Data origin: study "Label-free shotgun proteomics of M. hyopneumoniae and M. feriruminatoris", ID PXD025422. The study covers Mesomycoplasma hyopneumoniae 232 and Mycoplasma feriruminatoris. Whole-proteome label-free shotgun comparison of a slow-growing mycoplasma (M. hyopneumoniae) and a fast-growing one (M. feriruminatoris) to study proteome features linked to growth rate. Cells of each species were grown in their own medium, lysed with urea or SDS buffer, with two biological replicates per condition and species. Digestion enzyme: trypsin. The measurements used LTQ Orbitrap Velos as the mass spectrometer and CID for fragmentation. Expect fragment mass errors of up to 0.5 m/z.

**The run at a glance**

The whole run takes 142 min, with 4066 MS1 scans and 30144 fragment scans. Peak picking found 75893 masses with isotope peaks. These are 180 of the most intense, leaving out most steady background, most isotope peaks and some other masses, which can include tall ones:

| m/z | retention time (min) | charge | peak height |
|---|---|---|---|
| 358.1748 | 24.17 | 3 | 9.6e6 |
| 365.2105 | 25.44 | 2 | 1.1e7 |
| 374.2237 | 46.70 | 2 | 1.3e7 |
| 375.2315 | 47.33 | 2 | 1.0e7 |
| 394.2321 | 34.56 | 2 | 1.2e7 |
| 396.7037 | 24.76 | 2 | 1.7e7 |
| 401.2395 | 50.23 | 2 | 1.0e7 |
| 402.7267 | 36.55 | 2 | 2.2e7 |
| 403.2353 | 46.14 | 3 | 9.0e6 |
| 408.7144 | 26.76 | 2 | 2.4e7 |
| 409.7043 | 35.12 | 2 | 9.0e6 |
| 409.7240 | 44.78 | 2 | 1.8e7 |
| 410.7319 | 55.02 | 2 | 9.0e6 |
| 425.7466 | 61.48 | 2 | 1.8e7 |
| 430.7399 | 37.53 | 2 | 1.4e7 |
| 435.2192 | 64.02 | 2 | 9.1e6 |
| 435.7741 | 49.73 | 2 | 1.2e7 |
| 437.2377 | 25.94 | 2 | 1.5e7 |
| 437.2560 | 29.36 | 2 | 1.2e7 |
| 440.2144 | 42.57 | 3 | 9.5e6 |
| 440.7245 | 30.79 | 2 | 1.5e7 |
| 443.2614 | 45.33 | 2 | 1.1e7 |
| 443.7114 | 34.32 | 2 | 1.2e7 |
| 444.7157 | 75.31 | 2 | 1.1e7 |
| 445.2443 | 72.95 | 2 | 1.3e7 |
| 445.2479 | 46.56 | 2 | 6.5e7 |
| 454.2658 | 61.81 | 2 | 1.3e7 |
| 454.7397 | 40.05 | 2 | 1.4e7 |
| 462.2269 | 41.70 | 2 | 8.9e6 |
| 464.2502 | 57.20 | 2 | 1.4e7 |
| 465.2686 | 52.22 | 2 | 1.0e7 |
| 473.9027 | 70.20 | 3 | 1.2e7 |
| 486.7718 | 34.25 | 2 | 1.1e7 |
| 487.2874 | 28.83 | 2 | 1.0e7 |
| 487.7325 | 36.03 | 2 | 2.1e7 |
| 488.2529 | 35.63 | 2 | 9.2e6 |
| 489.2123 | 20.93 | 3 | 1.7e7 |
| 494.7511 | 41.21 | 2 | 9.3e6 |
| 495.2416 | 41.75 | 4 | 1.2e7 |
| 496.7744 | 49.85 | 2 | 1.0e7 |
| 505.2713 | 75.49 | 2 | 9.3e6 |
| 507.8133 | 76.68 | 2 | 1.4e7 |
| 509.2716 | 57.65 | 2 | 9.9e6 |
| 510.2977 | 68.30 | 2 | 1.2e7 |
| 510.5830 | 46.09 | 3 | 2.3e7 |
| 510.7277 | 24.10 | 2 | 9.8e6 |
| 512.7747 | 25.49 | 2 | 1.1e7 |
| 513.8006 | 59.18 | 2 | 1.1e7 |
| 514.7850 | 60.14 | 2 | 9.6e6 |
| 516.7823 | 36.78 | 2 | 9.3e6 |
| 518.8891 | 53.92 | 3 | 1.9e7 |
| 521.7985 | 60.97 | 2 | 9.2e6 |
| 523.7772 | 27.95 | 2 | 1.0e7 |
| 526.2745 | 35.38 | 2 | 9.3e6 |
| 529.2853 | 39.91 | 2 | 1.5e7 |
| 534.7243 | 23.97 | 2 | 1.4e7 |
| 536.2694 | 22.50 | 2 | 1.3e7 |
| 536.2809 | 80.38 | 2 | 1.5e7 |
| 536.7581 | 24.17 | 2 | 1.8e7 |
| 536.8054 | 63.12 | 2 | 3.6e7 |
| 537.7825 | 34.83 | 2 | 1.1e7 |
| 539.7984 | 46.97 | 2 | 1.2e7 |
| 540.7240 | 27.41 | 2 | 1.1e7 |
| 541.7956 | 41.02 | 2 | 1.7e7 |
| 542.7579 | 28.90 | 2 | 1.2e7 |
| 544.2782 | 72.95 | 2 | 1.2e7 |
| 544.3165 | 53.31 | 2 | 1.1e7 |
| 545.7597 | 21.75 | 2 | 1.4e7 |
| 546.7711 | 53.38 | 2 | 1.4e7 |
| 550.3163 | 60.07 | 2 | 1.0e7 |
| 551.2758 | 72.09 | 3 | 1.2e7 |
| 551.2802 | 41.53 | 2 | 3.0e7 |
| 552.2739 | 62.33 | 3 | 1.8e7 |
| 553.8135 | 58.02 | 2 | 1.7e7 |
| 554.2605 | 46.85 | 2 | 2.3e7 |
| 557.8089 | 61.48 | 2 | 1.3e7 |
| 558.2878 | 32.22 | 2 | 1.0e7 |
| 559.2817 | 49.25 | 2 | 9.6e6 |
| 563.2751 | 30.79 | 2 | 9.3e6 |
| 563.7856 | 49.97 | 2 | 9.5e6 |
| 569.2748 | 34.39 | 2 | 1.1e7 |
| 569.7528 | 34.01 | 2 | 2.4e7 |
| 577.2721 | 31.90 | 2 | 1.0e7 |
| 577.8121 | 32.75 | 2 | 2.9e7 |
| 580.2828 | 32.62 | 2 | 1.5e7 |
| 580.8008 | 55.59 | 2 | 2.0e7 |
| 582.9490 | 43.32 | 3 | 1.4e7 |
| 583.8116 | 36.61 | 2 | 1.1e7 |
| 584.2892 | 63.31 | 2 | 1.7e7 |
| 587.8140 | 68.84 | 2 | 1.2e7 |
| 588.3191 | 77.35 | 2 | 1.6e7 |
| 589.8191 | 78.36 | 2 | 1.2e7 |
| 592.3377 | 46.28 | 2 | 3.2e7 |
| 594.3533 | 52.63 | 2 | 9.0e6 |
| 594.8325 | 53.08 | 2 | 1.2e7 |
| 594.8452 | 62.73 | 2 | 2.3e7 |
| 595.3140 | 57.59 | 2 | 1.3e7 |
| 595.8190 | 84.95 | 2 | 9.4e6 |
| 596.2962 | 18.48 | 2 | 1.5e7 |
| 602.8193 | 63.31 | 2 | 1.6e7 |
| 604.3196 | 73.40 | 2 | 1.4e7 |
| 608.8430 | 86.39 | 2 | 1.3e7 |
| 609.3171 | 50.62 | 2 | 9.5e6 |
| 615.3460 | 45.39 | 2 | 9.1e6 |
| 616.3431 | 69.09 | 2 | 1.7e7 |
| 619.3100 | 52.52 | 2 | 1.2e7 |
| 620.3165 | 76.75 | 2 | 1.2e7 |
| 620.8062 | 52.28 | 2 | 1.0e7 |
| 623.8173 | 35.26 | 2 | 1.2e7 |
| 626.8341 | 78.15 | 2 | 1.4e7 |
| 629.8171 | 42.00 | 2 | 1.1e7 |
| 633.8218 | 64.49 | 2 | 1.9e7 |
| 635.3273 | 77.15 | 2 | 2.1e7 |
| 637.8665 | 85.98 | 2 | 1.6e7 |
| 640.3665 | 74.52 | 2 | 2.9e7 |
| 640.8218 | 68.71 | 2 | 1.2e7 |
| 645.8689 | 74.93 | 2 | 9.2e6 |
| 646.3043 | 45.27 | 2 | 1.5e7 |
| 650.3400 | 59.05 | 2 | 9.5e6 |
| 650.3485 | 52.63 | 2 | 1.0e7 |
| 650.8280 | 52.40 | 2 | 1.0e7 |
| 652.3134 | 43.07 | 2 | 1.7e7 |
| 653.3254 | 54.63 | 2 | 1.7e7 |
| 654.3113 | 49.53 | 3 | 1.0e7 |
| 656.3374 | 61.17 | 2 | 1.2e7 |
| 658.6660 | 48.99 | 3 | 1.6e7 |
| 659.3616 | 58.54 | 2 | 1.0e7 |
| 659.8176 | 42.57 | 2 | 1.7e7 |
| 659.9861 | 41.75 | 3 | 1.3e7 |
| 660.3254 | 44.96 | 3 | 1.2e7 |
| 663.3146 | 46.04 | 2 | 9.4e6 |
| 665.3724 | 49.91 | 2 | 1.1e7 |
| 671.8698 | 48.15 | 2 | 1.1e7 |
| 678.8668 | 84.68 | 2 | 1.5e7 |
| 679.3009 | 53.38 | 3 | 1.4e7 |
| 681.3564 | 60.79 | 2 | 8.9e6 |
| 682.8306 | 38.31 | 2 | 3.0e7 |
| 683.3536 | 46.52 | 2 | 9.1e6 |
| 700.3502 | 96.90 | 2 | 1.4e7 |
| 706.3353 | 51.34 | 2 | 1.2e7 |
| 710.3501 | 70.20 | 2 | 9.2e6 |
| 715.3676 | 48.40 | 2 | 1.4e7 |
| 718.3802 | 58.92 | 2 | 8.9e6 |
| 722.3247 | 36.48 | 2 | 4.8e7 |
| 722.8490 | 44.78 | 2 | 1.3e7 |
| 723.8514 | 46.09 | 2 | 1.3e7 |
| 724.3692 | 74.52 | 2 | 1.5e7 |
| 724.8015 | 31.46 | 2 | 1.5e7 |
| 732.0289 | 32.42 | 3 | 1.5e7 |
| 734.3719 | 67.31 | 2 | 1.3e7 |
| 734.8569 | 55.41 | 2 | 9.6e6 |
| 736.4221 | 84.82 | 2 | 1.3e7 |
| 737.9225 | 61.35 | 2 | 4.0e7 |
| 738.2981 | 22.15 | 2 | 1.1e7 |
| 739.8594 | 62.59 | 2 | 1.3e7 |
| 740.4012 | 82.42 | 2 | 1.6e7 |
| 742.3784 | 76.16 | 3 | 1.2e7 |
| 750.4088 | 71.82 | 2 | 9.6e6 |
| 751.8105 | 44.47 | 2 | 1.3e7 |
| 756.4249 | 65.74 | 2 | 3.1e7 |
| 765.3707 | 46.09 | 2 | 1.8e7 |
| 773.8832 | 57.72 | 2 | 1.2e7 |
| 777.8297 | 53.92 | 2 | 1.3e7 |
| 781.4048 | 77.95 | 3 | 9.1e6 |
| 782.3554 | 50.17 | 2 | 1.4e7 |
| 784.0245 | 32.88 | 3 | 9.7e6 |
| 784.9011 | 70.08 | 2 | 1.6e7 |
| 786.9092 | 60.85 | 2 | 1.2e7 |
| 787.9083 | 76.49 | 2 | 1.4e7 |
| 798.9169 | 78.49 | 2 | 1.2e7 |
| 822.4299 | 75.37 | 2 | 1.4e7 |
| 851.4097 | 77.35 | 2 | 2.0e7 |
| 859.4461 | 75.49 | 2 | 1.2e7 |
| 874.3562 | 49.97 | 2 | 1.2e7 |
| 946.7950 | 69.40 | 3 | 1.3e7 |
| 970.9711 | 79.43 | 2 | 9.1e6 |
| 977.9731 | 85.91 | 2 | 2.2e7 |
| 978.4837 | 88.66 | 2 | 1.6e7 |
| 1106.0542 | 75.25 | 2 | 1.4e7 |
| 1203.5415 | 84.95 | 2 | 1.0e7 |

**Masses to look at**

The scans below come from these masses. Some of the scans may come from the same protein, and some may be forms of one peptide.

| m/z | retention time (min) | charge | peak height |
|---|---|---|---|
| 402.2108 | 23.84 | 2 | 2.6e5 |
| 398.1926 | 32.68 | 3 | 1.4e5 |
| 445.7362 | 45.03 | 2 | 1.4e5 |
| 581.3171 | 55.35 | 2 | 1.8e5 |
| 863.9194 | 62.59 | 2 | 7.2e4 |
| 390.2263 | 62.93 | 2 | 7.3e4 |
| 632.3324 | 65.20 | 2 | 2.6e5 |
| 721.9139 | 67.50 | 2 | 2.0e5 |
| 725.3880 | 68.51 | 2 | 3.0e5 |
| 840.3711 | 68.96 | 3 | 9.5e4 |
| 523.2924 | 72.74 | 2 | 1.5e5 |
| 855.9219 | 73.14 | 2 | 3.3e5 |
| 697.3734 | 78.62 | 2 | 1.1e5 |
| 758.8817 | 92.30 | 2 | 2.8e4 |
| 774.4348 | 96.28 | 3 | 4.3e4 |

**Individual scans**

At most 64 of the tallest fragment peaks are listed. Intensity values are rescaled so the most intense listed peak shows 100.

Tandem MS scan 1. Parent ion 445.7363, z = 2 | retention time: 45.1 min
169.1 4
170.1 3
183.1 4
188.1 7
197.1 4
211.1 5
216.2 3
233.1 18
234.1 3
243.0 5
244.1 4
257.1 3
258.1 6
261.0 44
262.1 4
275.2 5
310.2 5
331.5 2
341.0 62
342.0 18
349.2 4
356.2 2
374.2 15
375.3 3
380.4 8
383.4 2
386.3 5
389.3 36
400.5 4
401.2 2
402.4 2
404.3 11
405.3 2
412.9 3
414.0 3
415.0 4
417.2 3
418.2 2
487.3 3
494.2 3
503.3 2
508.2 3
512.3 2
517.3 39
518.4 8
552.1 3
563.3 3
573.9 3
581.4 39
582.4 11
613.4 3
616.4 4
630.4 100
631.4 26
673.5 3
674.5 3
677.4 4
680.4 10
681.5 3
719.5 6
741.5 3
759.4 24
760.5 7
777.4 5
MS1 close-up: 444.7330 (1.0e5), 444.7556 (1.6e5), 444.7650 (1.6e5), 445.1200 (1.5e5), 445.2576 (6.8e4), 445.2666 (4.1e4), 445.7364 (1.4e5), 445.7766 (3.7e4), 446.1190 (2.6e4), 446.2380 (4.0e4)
Assignments: 275.2 y2; 404.3 y3; 517.3 y4; 630.4 y5; 759.4 y6; 380.4 y6²⁺; 261.0 b2; 374.2 b3; 487.3 b4; 616.4 b5; 258.1 y2-NH3; 386.3 y3-H2O; 741.5 y6-H2O; 356.2 b3-H2O; 233.1 a2; 375.3 b3 13C; 405.3 y3 13C; 518.4 y4 13C; 631.4 y5 13C; 760.5 y6 13C
What it could be:
  MEILEQK, very high

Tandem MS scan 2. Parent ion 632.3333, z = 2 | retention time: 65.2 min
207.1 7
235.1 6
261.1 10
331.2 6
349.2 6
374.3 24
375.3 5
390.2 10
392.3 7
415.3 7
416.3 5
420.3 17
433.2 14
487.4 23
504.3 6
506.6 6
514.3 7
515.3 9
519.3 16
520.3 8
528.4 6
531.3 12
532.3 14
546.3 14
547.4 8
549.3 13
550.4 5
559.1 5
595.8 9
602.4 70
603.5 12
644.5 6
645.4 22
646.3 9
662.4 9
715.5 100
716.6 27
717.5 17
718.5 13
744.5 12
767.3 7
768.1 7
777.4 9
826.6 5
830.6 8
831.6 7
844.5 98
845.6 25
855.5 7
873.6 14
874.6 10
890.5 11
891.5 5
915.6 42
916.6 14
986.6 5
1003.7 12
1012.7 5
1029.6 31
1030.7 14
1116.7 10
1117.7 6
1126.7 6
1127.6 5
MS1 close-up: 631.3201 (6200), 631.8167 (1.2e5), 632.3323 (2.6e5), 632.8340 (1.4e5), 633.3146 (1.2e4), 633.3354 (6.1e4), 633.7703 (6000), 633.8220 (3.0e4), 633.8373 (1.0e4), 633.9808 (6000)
Assignments: 261.1 y2; 374.3 y3; 487.4 y4; 602.4 y5; 715.5 y6; 844.5 y7; 915.6 y8; 1029.6 y9; 515.3 y9²⁺; 1116.7 y10; 559.1 y10²⁺; 235.1 b2; 349.2 b3; 420.3 b4; 549.3 b5; 662.4 b6; 777.4 b7; 890.5 b8; 1003.7 b9; 1117.7 b10; 826.6 y7-H2O; 1012.7 y9-NH3; 331.2 b3-H2O; 531.3 b5-H2O; 532.3 b5-NH3; 644.5 b6-H2O; 645.4 b6-NH3; 873.6 b8-NH3; 986.6 b9-NH3; 207.1 a2; 392.3 a4; 375.3 y3 13C; 550.4 b5 13C; 603.5 y5 13C; 646.3 b6-NH3 13C; 716.6 y6 13C; 845.6 y7 13C; 874.6 b8-NH3 13C; 891.5 b8 13C; 916.6 y8 13C; 1030.7 y9 13C
What it could be:
  FSNAEIDIINK, very high

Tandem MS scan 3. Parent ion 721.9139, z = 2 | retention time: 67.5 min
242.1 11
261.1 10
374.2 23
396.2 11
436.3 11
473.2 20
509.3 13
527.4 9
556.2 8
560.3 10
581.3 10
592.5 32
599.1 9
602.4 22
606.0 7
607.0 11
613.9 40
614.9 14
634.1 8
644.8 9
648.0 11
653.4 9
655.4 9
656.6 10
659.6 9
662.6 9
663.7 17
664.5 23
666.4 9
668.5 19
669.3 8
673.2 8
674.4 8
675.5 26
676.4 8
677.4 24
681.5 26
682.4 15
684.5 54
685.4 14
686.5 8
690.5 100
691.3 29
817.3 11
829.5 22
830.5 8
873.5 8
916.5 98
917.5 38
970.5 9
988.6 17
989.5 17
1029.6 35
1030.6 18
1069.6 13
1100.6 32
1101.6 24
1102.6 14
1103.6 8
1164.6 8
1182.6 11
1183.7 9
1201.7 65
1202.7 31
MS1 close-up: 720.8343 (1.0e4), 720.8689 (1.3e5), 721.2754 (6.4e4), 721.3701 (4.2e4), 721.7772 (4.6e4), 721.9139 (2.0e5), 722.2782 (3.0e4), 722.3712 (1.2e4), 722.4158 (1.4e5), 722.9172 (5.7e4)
Assignments: 261.1 y2; 374.2 y3; 473.2 y4; 602.4 y5; 829.5 y7; 916.5 y8; 1029.6 y9; 1100.6 y10; 1201.7 y11; 242.1 b2; 527.4 b5; 970.5 b9; 1069.6 b10; 1182.6 b11; 592.5 y11-H2O²⁺; 396.2 b4-H2O; 509.3 b5-H2O; 1164.6 b11-H2O; 830.5 y7 13C; 917.5 y8 13C; 1030.6 y9 13C; 1101.6 y10 13C; 1183.7 b11 13C; 1202.7 y11 13C
What it could be:
  LQTAISNIEVINK, very high

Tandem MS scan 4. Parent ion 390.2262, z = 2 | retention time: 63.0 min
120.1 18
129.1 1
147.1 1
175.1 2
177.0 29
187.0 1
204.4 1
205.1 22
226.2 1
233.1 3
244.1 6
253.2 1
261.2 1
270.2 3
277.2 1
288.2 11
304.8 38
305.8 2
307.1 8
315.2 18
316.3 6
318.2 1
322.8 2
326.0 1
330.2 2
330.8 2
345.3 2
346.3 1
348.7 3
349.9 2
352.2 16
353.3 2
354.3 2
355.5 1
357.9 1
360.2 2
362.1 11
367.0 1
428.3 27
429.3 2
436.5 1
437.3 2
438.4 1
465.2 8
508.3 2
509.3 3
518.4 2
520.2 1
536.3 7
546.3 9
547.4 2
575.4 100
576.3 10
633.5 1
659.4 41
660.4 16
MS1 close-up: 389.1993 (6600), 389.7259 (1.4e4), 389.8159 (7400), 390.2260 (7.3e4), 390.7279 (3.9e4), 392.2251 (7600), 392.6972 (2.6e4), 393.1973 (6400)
Assignments: 244.1 y2; 315.2 y3; 428.3 y4; 575.4 y5; 288.2 y5²⁺; 205.1 b2; 352.2 b3; 465.2 b4; 536.3 b5; 177.0 a2; 437.3 a4; 120.1 immonium F; 353.3 b3 13C; 429.3 y4 13C; 576.3 y5 13C
What it could be:
  GFFIAPK, very high

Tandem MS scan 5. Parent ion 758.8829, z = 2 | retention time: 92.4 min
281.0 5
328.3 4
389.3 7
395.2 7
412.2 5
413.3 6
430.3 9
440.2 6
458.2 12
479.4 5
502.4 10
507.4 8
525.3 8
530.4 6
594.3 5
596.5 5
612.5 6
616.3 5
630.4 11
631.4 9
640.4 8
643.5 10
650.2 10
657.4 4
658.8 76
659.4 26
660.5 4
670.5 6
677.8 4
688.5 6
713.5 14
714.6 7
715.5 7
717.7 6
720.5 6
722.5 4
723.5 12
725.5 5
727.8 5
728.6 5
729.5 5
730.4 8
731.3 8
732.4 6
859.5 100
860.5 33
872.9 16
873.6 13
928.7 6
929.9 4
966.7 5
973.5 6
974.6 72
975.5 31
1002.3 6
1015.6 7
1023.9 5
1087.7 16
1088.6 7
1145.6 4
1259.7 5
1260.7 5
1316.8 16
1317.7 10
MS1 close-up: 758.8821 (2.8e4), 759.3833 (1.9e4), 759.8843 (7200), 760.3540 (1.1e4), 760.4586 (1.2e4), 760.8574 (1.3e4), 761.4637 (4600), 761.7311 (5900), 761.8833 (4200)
Assignments: 389.3 y3; 502.4 y4; 859.5 y7; 974.6 y8; 1087.7 y9; 1259.7 y11; 1316.8 y12; 658.8 y12²⁺; 430.3 b5; 1015.6 b10; 650.2 y12-H2O²⁺; 412.2 b5-H2O; 413.3 b5-NH3; 525.3 b6-H2O; 640.4 b7-H2O; 630.4 y11²⁺ or a7; 860.5 y7 13C; 975.5 y8 13C; 1088.6 y9 13C; 1317.7 y12 13C
What it could be:
  SLGN(deam)GLDPMEIIEK, moderate

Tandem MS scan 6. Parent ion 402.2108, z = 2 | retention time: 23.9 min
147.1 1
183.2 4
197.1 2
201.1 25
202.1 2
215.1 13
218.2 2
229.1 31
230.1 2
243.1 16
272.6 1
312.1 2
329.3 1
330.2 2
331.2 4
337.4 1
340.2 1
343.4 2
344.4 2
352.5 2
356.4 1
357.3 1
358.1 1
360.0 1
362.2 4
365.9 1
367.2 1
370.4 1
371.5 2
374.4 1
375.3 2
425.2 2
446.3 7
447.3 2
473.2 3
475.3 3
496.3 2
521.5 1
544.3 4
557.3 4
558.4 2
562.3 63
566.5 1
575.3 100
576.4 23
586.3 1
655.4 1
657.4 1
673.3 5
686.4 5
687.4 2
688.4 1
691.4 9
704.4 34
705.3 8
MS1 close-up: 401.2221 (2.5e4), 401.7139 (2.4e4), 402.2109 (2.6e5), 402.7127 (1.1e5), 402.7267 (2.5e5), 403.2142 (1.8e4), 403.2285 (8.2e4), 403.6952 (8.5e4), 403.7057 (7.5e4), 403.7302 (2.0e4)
Assignments: 331.2 y3; 446.3 y4; 575.3 y5; 704.4 y6; 229.1 b2; 473.2 b4; 557.3 y5-H2O; 686.4 y6-H2O; 201.1 a2 or y2-NH3; 215.1 y4-H2O²⁺ or y4-NH3²⁺; 447.3 y4 13C; 558.4 y5-H2O 13C; 576.4 y5 13C; 705.3 y6 13C
What it could be:
  VEEDLAK, very high

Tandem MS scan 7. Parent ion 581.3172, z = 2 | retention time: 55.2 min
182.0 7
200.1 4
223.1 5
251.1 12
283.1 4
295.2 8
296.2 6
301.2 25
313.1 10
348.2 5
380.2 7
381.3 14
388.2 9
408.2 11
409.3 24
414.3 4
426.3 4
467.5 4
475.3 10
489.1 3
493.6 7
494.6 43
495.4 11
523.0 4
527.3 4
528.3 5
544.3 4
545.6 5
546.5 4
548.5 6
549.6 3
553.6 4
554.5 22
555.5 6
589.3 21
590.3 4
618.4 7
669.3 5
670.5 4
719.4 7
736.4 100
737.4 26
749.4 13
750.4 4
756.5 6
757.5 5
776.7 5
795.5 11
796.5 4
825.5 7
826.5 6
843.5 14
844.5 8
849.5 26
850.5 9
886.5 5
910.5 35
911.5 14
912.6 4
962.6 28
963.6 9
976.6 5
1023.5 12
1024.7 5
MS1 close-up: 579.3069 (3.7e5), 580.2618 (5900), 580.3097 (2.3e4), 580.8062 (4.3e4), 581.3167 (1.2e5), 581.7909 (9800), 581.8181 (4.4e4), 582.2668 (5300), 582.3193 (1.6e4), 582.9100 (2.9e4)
Assignments: 301.2 y3; 388.2 y4; 475.3 y5; 589.3 y6; 736.4 y7; 849.5 y8; 962.6 y9; 200.1 b2; 313.1 b3; 426.3 b4; 283.1 y3-H2O; 719.4 y7-NH3; 182.0 b2-H2O; 295.2 b3-H2O; 408.2 b4-H2O; 409.3 b4-NH3; 669.3 b6-H2O; 756.5 b7-H2O; 843.5 b8-H2O; 590.3 y6 13C; 737.4 y7 13C; 850.5 y8 13C; 963.6 y9 13C
What it could be:
  QALIFNSSPGK, very high

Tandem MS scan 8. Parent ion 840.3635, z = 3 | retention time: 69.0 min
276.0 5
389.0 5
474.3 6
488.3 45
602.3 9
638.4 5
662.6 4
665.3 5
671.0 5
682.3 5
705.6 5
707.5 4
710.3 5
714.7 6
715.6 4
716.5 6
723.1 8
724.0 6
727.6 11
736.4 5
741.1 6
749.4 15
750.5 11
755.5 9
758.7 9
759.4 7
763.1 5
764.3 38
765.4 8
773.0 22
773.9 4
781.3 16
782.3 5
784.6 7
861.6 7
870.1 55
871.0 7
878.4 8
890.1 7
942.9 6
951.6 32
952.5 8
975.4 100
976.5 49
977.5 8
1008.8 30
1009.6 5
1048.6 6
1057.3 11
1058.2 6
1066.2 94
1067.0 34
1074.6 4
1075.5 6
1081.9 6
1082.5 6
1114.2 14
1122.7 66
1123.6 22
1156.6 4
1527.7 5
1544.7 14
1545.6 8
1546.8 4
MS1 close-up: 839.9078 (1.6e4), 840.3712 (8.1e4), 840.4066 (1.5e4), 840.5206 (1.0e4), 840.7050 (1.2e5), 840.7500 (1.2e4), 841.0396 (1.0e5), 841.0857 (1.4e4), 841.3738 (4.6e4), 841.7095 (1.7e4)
Assignments: 474.3 y4; 602.3 y5; 749.4 y6; 878.4 y7; 975.4 y8; 488.3 y8²⁺; 1074.6 y9; 671.0 y11²⁺; 727.6 y12²⁺; 784.6 y13²⁺; 870.1 y15²⁺; 951.6 y16²⁺; 1008.8 y17²⁺; 1066.2 y18²⁺; 1122.7 y19²⁺; 276.0 b2; 781.3 b6; 1544.7 b13; 773.0 b13²⁺; 1057.3 y18-H2O²⁺; 782.3 b6 13C; 976.5 y8 13C; 1545.6 b13 13C
What it could be:
  DC(cam)IDNYGNLNHEVPEFQGQNR, high

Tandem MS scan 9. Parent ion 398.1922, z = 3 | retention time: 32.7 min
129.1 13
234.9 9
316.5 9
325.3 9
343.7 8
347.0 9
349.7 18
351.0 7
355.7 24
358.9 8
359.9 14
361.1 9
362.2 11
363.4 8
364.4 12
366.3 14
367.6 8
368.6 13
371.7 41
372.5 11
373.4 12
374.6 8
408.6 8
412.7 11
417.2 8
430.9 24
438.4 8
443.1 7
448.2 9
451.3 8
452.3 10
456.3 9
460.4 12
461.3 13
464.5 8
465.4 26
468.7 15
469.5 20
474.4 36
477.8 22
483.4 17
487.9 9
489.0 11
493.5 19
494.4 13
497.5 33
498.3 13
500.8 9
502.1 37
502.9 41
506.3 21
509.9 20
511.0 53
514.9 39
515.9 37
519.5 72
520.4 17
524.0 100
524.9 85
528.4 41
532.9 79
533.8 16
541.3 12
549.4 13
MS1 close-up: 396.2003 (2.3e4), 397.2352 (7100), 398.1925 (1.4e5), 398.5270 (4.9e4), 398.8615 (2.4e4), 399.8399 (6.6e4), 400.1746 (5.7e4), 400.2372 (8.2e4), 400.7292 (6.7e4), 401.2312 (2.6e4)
Assignments: nothing assigned
What it could be: unidentified

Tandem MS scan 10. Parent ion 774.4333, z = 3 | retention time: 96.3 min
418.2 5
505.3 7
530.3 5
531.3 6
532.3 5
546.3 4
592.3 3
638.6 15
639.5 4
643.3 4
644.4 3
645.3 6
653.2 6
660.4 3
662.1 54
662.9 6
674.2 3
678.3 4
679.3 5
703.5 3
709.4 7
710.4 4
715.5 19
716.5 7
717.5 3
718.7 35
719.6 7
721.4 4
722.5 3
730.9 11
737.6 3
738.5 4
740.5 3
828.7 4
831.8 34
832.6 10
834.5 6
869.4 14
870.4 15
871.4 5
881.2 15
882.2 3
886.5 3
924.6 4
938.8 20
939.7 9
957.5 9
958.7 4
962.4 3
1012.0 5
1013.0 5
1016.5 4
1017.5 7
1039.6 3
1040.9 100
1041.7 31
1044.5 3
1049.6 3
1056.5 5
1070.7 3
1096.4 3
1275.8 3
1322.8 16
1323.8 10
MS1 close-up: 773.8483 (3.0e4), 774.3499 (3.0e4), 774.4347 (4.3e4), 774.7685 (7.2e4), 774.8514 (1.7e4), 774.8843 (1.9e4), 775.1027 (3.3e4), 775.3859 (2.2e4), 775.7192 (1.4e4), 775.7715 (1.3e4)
Assignments: 546.3 y5; 1039.6 y10; 1322.8 y13; 662.1 y13²⁺; 718.7 y14²⁺; 831.8 y16²⁺; 881.2 y17²⁺; 938.8 y18²⁺; 1040.9 y20²⁺; 660.4 b6; 886.5 b8; 592.3 b11²⁺; 730.9 y21-H2O³⁺; 643.3 b6-NH3; 869.4 b8-NH3; 1323.8 y13 13C
What it could be:
  LQGFDVLLLPSVDHAGIATQVK, very high

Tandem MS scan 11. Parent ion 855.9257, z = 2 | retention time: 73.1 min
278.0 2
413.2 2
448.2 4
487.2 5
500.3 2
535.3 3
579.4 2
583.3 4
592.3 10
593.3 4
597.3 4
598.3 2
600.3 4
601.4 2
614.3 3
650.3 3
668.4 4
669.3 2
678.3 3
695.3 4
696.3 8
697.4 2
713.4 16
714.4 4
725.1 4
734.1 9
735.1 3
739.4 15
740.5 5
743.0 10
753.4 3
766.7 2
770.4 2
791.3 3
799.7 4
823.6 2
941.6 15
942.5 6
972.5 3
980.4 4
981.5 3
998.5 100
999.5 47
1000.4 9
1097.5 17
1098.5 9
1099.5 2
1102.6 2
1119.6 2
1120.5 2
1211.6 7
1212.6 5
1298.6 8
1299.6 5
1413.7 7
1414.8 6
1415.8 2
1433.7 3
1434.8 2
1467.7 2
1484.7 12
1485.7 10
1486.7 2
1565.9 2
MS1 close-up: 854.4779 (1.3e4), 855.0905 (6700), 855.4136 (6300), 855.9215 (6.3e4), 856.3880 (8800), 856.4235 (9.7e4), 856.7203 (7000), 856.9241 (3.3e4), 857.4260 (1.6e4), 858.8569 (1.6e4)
Assignments: 278.0 y2; 448.2 y4; 535.3 y5; 592.3 y6; 739.4 y7; 941.6 y9; 998.5 y10; 1097.5 y11; 1211.6 y12; 1298.6 y13; 1413.7 y14; 1484.7 y15; 743.0 y15²⁺; 413.2 b4; 500.3 b5; 614.3 b6; 713.4 b7; 770.4 b8; 972.5 b10; 1433.7 b15; 980.4 y10-H2O; 1467.7 y15-NH3; 734.1 y15-H2O²⁺; 597.3 b6-NH3; 695.3 b7-H2O; 696.3 b7-NH3; 753.4 b8-NH3; 593.3 y6 13C; 598.3 b6-NH3 13C; 697.4 b7-NH3 13C; 714.4 b7 13C; 740.5 y7 13C; 942.5 y9 13C; 999.5 y10 13C; 1098.5 y11 13C; 1212.6 y12 13C; 1299.6 y13 13C; 1414.8 y14 13C; 1434.8 b15 13C; 1485.7 y15 13C
What it could be:
  IIADSNVGSDFGSGIMK, very high

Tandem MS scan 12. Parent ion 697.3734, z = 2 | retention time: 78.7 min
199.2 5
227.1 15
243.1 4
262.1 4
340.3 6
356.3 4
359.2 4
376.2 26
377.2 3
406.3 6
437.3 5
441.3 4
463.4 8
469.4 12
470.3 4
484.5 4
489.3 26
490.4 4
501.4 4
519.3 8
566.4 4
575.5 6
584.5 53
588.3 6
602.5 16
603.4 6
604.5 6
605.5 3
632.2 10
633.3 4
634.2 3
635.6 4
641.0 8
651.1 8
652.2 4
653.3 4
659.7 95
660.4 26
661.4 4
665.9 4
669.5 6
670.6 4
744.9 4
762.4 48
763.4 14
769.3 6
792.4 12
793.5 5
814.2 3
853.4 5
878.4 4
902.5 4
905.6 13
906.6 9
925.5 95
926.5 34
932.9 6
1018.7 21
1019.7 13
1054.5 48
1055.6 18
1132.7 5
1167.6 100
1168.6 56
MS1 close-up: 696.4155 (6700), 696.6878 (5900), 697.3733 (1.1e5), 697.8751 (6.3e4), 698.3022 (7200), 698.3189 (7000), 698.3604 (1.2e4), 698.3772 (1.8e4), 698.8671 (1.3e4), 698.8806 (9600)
Assignments: 262.1 y2; 376.2 y3; 489.3 y4; 602.5 y5; 762.4 y6; 925.5 y7; 463.4 y7²⁺; 1054.5 y8; 1167.6 y9; 584.5 y9²⁺; 641.0 y10²⁺; 227.1 b2; 340.3 b3; 469.4 b4; 792.4 b6; 905.6 b7; 1018.7 b8; 1132.7 b9; 359.2 y3-NH3; 199.2 a2; 441.3 a4; 377.2 y3 13C; 470.3 b4 13C; 490.4 y4 13C; 603.4 y5 13C; 763.4 y6 13C; 793.5 b6 13C; 906.6 b7 13C; 926.5 y7 13C; 1019.7 b8 13C; 1055.6 y8 13C; 1168.6 y9 13C
What it could be:
  IILEYC(cam)IINDK, very high

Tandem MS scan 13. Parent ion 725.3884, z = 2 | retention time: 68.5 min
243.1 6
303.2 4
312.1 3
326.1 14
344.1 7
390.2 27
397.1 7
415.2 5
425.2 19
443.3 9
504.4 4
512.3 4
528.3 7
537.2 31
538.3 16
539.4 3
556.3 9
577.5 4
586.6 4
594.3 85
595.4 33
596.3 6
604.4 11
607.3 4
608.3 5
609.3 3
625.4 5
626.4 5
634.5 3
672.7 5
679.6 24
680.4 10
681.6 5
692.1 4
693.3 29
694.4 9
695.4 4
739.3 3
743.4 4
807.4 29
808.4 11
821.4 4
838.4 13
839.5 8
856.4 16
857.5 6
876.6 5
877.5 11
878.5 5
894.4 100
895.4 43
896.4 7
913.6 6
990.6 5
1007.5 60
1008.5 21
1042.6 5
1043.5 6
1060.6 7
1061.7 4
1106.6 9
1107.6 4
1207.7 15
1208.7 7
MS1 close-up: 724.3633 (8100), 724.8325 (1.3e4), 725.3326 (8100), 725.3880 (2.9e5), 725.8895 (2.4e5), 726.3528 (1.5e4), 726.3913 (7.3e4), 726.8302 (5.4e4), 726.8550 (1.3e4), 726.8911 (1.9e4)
Assignments: 303.2 y2; 390.2 y3; 537.2 y4; 594.3 y5; 693.3 y6; 807.4 y7; 894.4 y8; 1007.5 y9; 504.4 y9²⁺; 1106.6 y10; 1207.7 y11; 604.4 y11²⁺; 243.1 b2; 344.1 b3; 443.3 b4; 556.3 b5; 856.4 b8; 913.6 b9; 1060.6 b10; 877.5 y8-NH3; 990.6 y9-NH3; 326.1 b3-H2O; 425.2 b4-H2O; 625.4 b6-H2O; 739.3 b7-H2O; 838.4 b8-H2O; 1042.6 b10-H2O; 1043.5 b10-NH3; 415.2 a4; 528.3 a5; 595.4 y5 13C; 694.4 y6 13C; 808.4 y7 13C; 857.5 b8 13C; 878.5 y8-NH3 13C; 895.4 y8 13C; 1008.5 y9 13C; 1061.7 b10 13C; 1107.6 y10 13C; 1208.7 y11 13C
What it could be:
  IETVISNVGFSQR, very high

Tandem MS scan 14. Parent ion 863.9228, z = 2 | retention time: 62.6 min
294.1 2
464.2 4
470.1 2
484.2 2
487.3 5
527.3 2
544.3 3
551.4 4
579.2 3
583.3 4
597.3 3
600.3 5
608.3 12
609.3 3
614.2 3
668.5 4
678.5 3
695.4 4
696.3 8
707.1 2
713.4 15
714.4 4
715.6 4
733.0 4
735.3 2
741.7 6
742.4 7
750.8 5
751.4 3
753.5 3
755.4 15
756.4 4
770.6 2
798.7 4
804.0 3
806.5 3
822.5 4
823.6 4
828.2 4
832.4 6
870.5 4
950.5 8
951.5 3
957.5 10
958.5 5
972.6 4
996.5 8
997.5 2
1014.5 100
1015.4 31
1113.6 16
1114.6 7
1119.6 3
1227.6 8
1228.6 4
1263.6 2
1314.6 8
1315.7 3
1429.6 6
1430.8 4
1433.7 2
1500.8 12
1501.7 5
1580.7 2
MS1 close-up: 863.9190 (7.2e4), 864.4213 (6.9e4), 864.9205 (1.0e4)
Relative to scan 11, this peptide measures about 15.99 Da heavier. The peaks in common include scan 11's b7, b10 and b15. Shifted by that mass: that scan's y2 to 294.1, y4 to 464.2, y5 to 551.4, y6 to 608.3, y7 to 755.4.
Assignments: 294.1 y2; 464.2 y4; 551.4 y5; 608.3 y6; 755.4 y7; 870.5 y8; 957.5 y9; 1014.5 y10; 1113.6 y11; 1227.6 y12; 1314.6 y13; 1429.6 y14; 1500.8 y15; 713.4 b7; 972.6 b10; 1119.6 b11; 1263.6 b13; 1433.7 b15; 1580.7 b16; 996.5 y10-H2O; 597.3 b6-NH3; 695.4 b7-H2O; 696.3 b7-NH3; 753.5 b8-NH3; 609.3 y6 13C; 714.4 b7 13C; 756.4 y7 13C; 958.5 y9 13C; 1015.4 y10 13C; 1114.6 y11 13C; 1228.6 y12 13C; 1315.7 y13 13C; 1430.8 y14 13C; 1501.7 y15 13C
What it could be:
  IIADSNVGSDFGSGIM(ox)K, very high

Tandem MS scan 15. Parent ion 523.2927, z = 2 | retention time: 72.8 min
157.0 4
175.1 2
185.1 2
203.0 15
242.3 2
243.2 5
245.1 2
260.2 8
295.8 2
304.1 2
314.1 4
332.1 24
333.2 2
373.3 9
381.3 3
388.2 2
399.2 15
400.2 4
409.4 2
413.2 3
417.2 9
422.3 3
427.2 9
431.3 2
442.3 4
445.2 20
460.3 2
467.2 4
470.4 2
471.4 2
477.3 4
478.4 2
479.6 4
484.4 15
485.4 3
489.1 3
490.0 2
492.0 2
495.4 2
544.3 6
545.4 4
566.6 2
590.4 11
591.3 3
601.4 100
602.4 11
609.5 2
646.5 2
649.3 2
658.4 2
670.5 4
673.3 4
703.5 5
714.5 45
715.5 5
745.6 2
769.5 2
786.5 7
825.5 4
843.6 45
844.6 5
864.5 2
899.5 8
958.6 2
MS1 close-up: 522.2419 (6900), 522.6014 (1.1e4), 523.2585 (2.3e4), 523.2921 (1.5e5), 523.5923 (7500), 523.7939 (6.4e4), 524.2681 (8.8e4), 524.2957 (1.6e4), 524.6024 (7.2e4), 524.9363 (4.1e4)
Assignments: 260.2 y2; 373.3 y3; 601.4 y5; 714.5 y6; 843.6 y7; 422.3 y7²⁺; 958.6 y8; 203.0 b2; 332.1 b3; 445.2 b4; 544.3 b5; 673.3 b6; 786.5 b7; 899.5 b8; 242.3 y2-H2O; 484.4 y4-H2O; 825.5 y7-H2O; 185.1 b2-H2O; 314.1 b3-H2O; 427.2 b4-H2O; 175.1 a2; 304.1 a3; 417.2 a4; 602.4 y5 13C; 715.5 y6 13C; 844.6 y7 13C
What it could be:
  SDEIVEILK, very high

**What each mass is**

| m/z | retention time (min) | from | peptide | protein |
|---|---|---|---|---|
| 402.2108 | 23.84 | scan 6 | VEEDLAK | valS |
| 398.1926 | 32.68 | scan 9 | not assigned | - |
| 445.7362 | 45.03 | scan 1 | MEILEQK | valS |
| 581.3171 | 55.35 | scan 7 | QALIFNSSPGK | valS |
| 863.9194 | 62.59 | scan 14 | IIADSNVGSDFGSGIM(ox)K | valS |
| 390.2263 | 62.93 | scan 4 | GFFIAPK | valS |
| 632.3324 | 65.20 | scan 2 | FSNAEIDIINK | valS |
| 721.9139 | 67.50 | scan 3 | LQTAISNIEVINK | valS |
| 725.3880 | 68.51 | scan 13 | IETVISNVGFSQR | valS |
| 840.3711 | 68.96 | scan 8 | DC(cam)IDNYGNLNHEVPEFQGQNR | valS |
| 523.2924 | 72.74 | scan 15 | SDEIVEILK | valS |
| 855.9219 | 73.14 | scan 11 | IIADSNVGSDFGSGIMK | valS |
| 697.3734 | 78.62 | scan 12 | IILEYC(cam)IINDK | valS |
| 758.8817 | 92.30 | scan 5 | SLGN(deam)GLDPMEIIEK (uncertain) | valS, if the peptide is right |
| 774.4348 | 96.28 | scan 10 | LQGFDVLLLPSVDHAGIATQVK | valS |

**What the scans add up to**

- Scans 1, 2, 3, 4, 6, 7, 8, 10, 11, 12, 13, 14 and 15: 12 peptides of Valine--tRNA ligase (valS, Q5ZZL4, Mesomycoplasma hyopneumoniae). These scans cover residues 22-28, 67-95, 177-189, 253-269, 290-310, 330-351, 536-546, 670-676 and 712-733 of its 822 residues. Scan 5 may belong here too.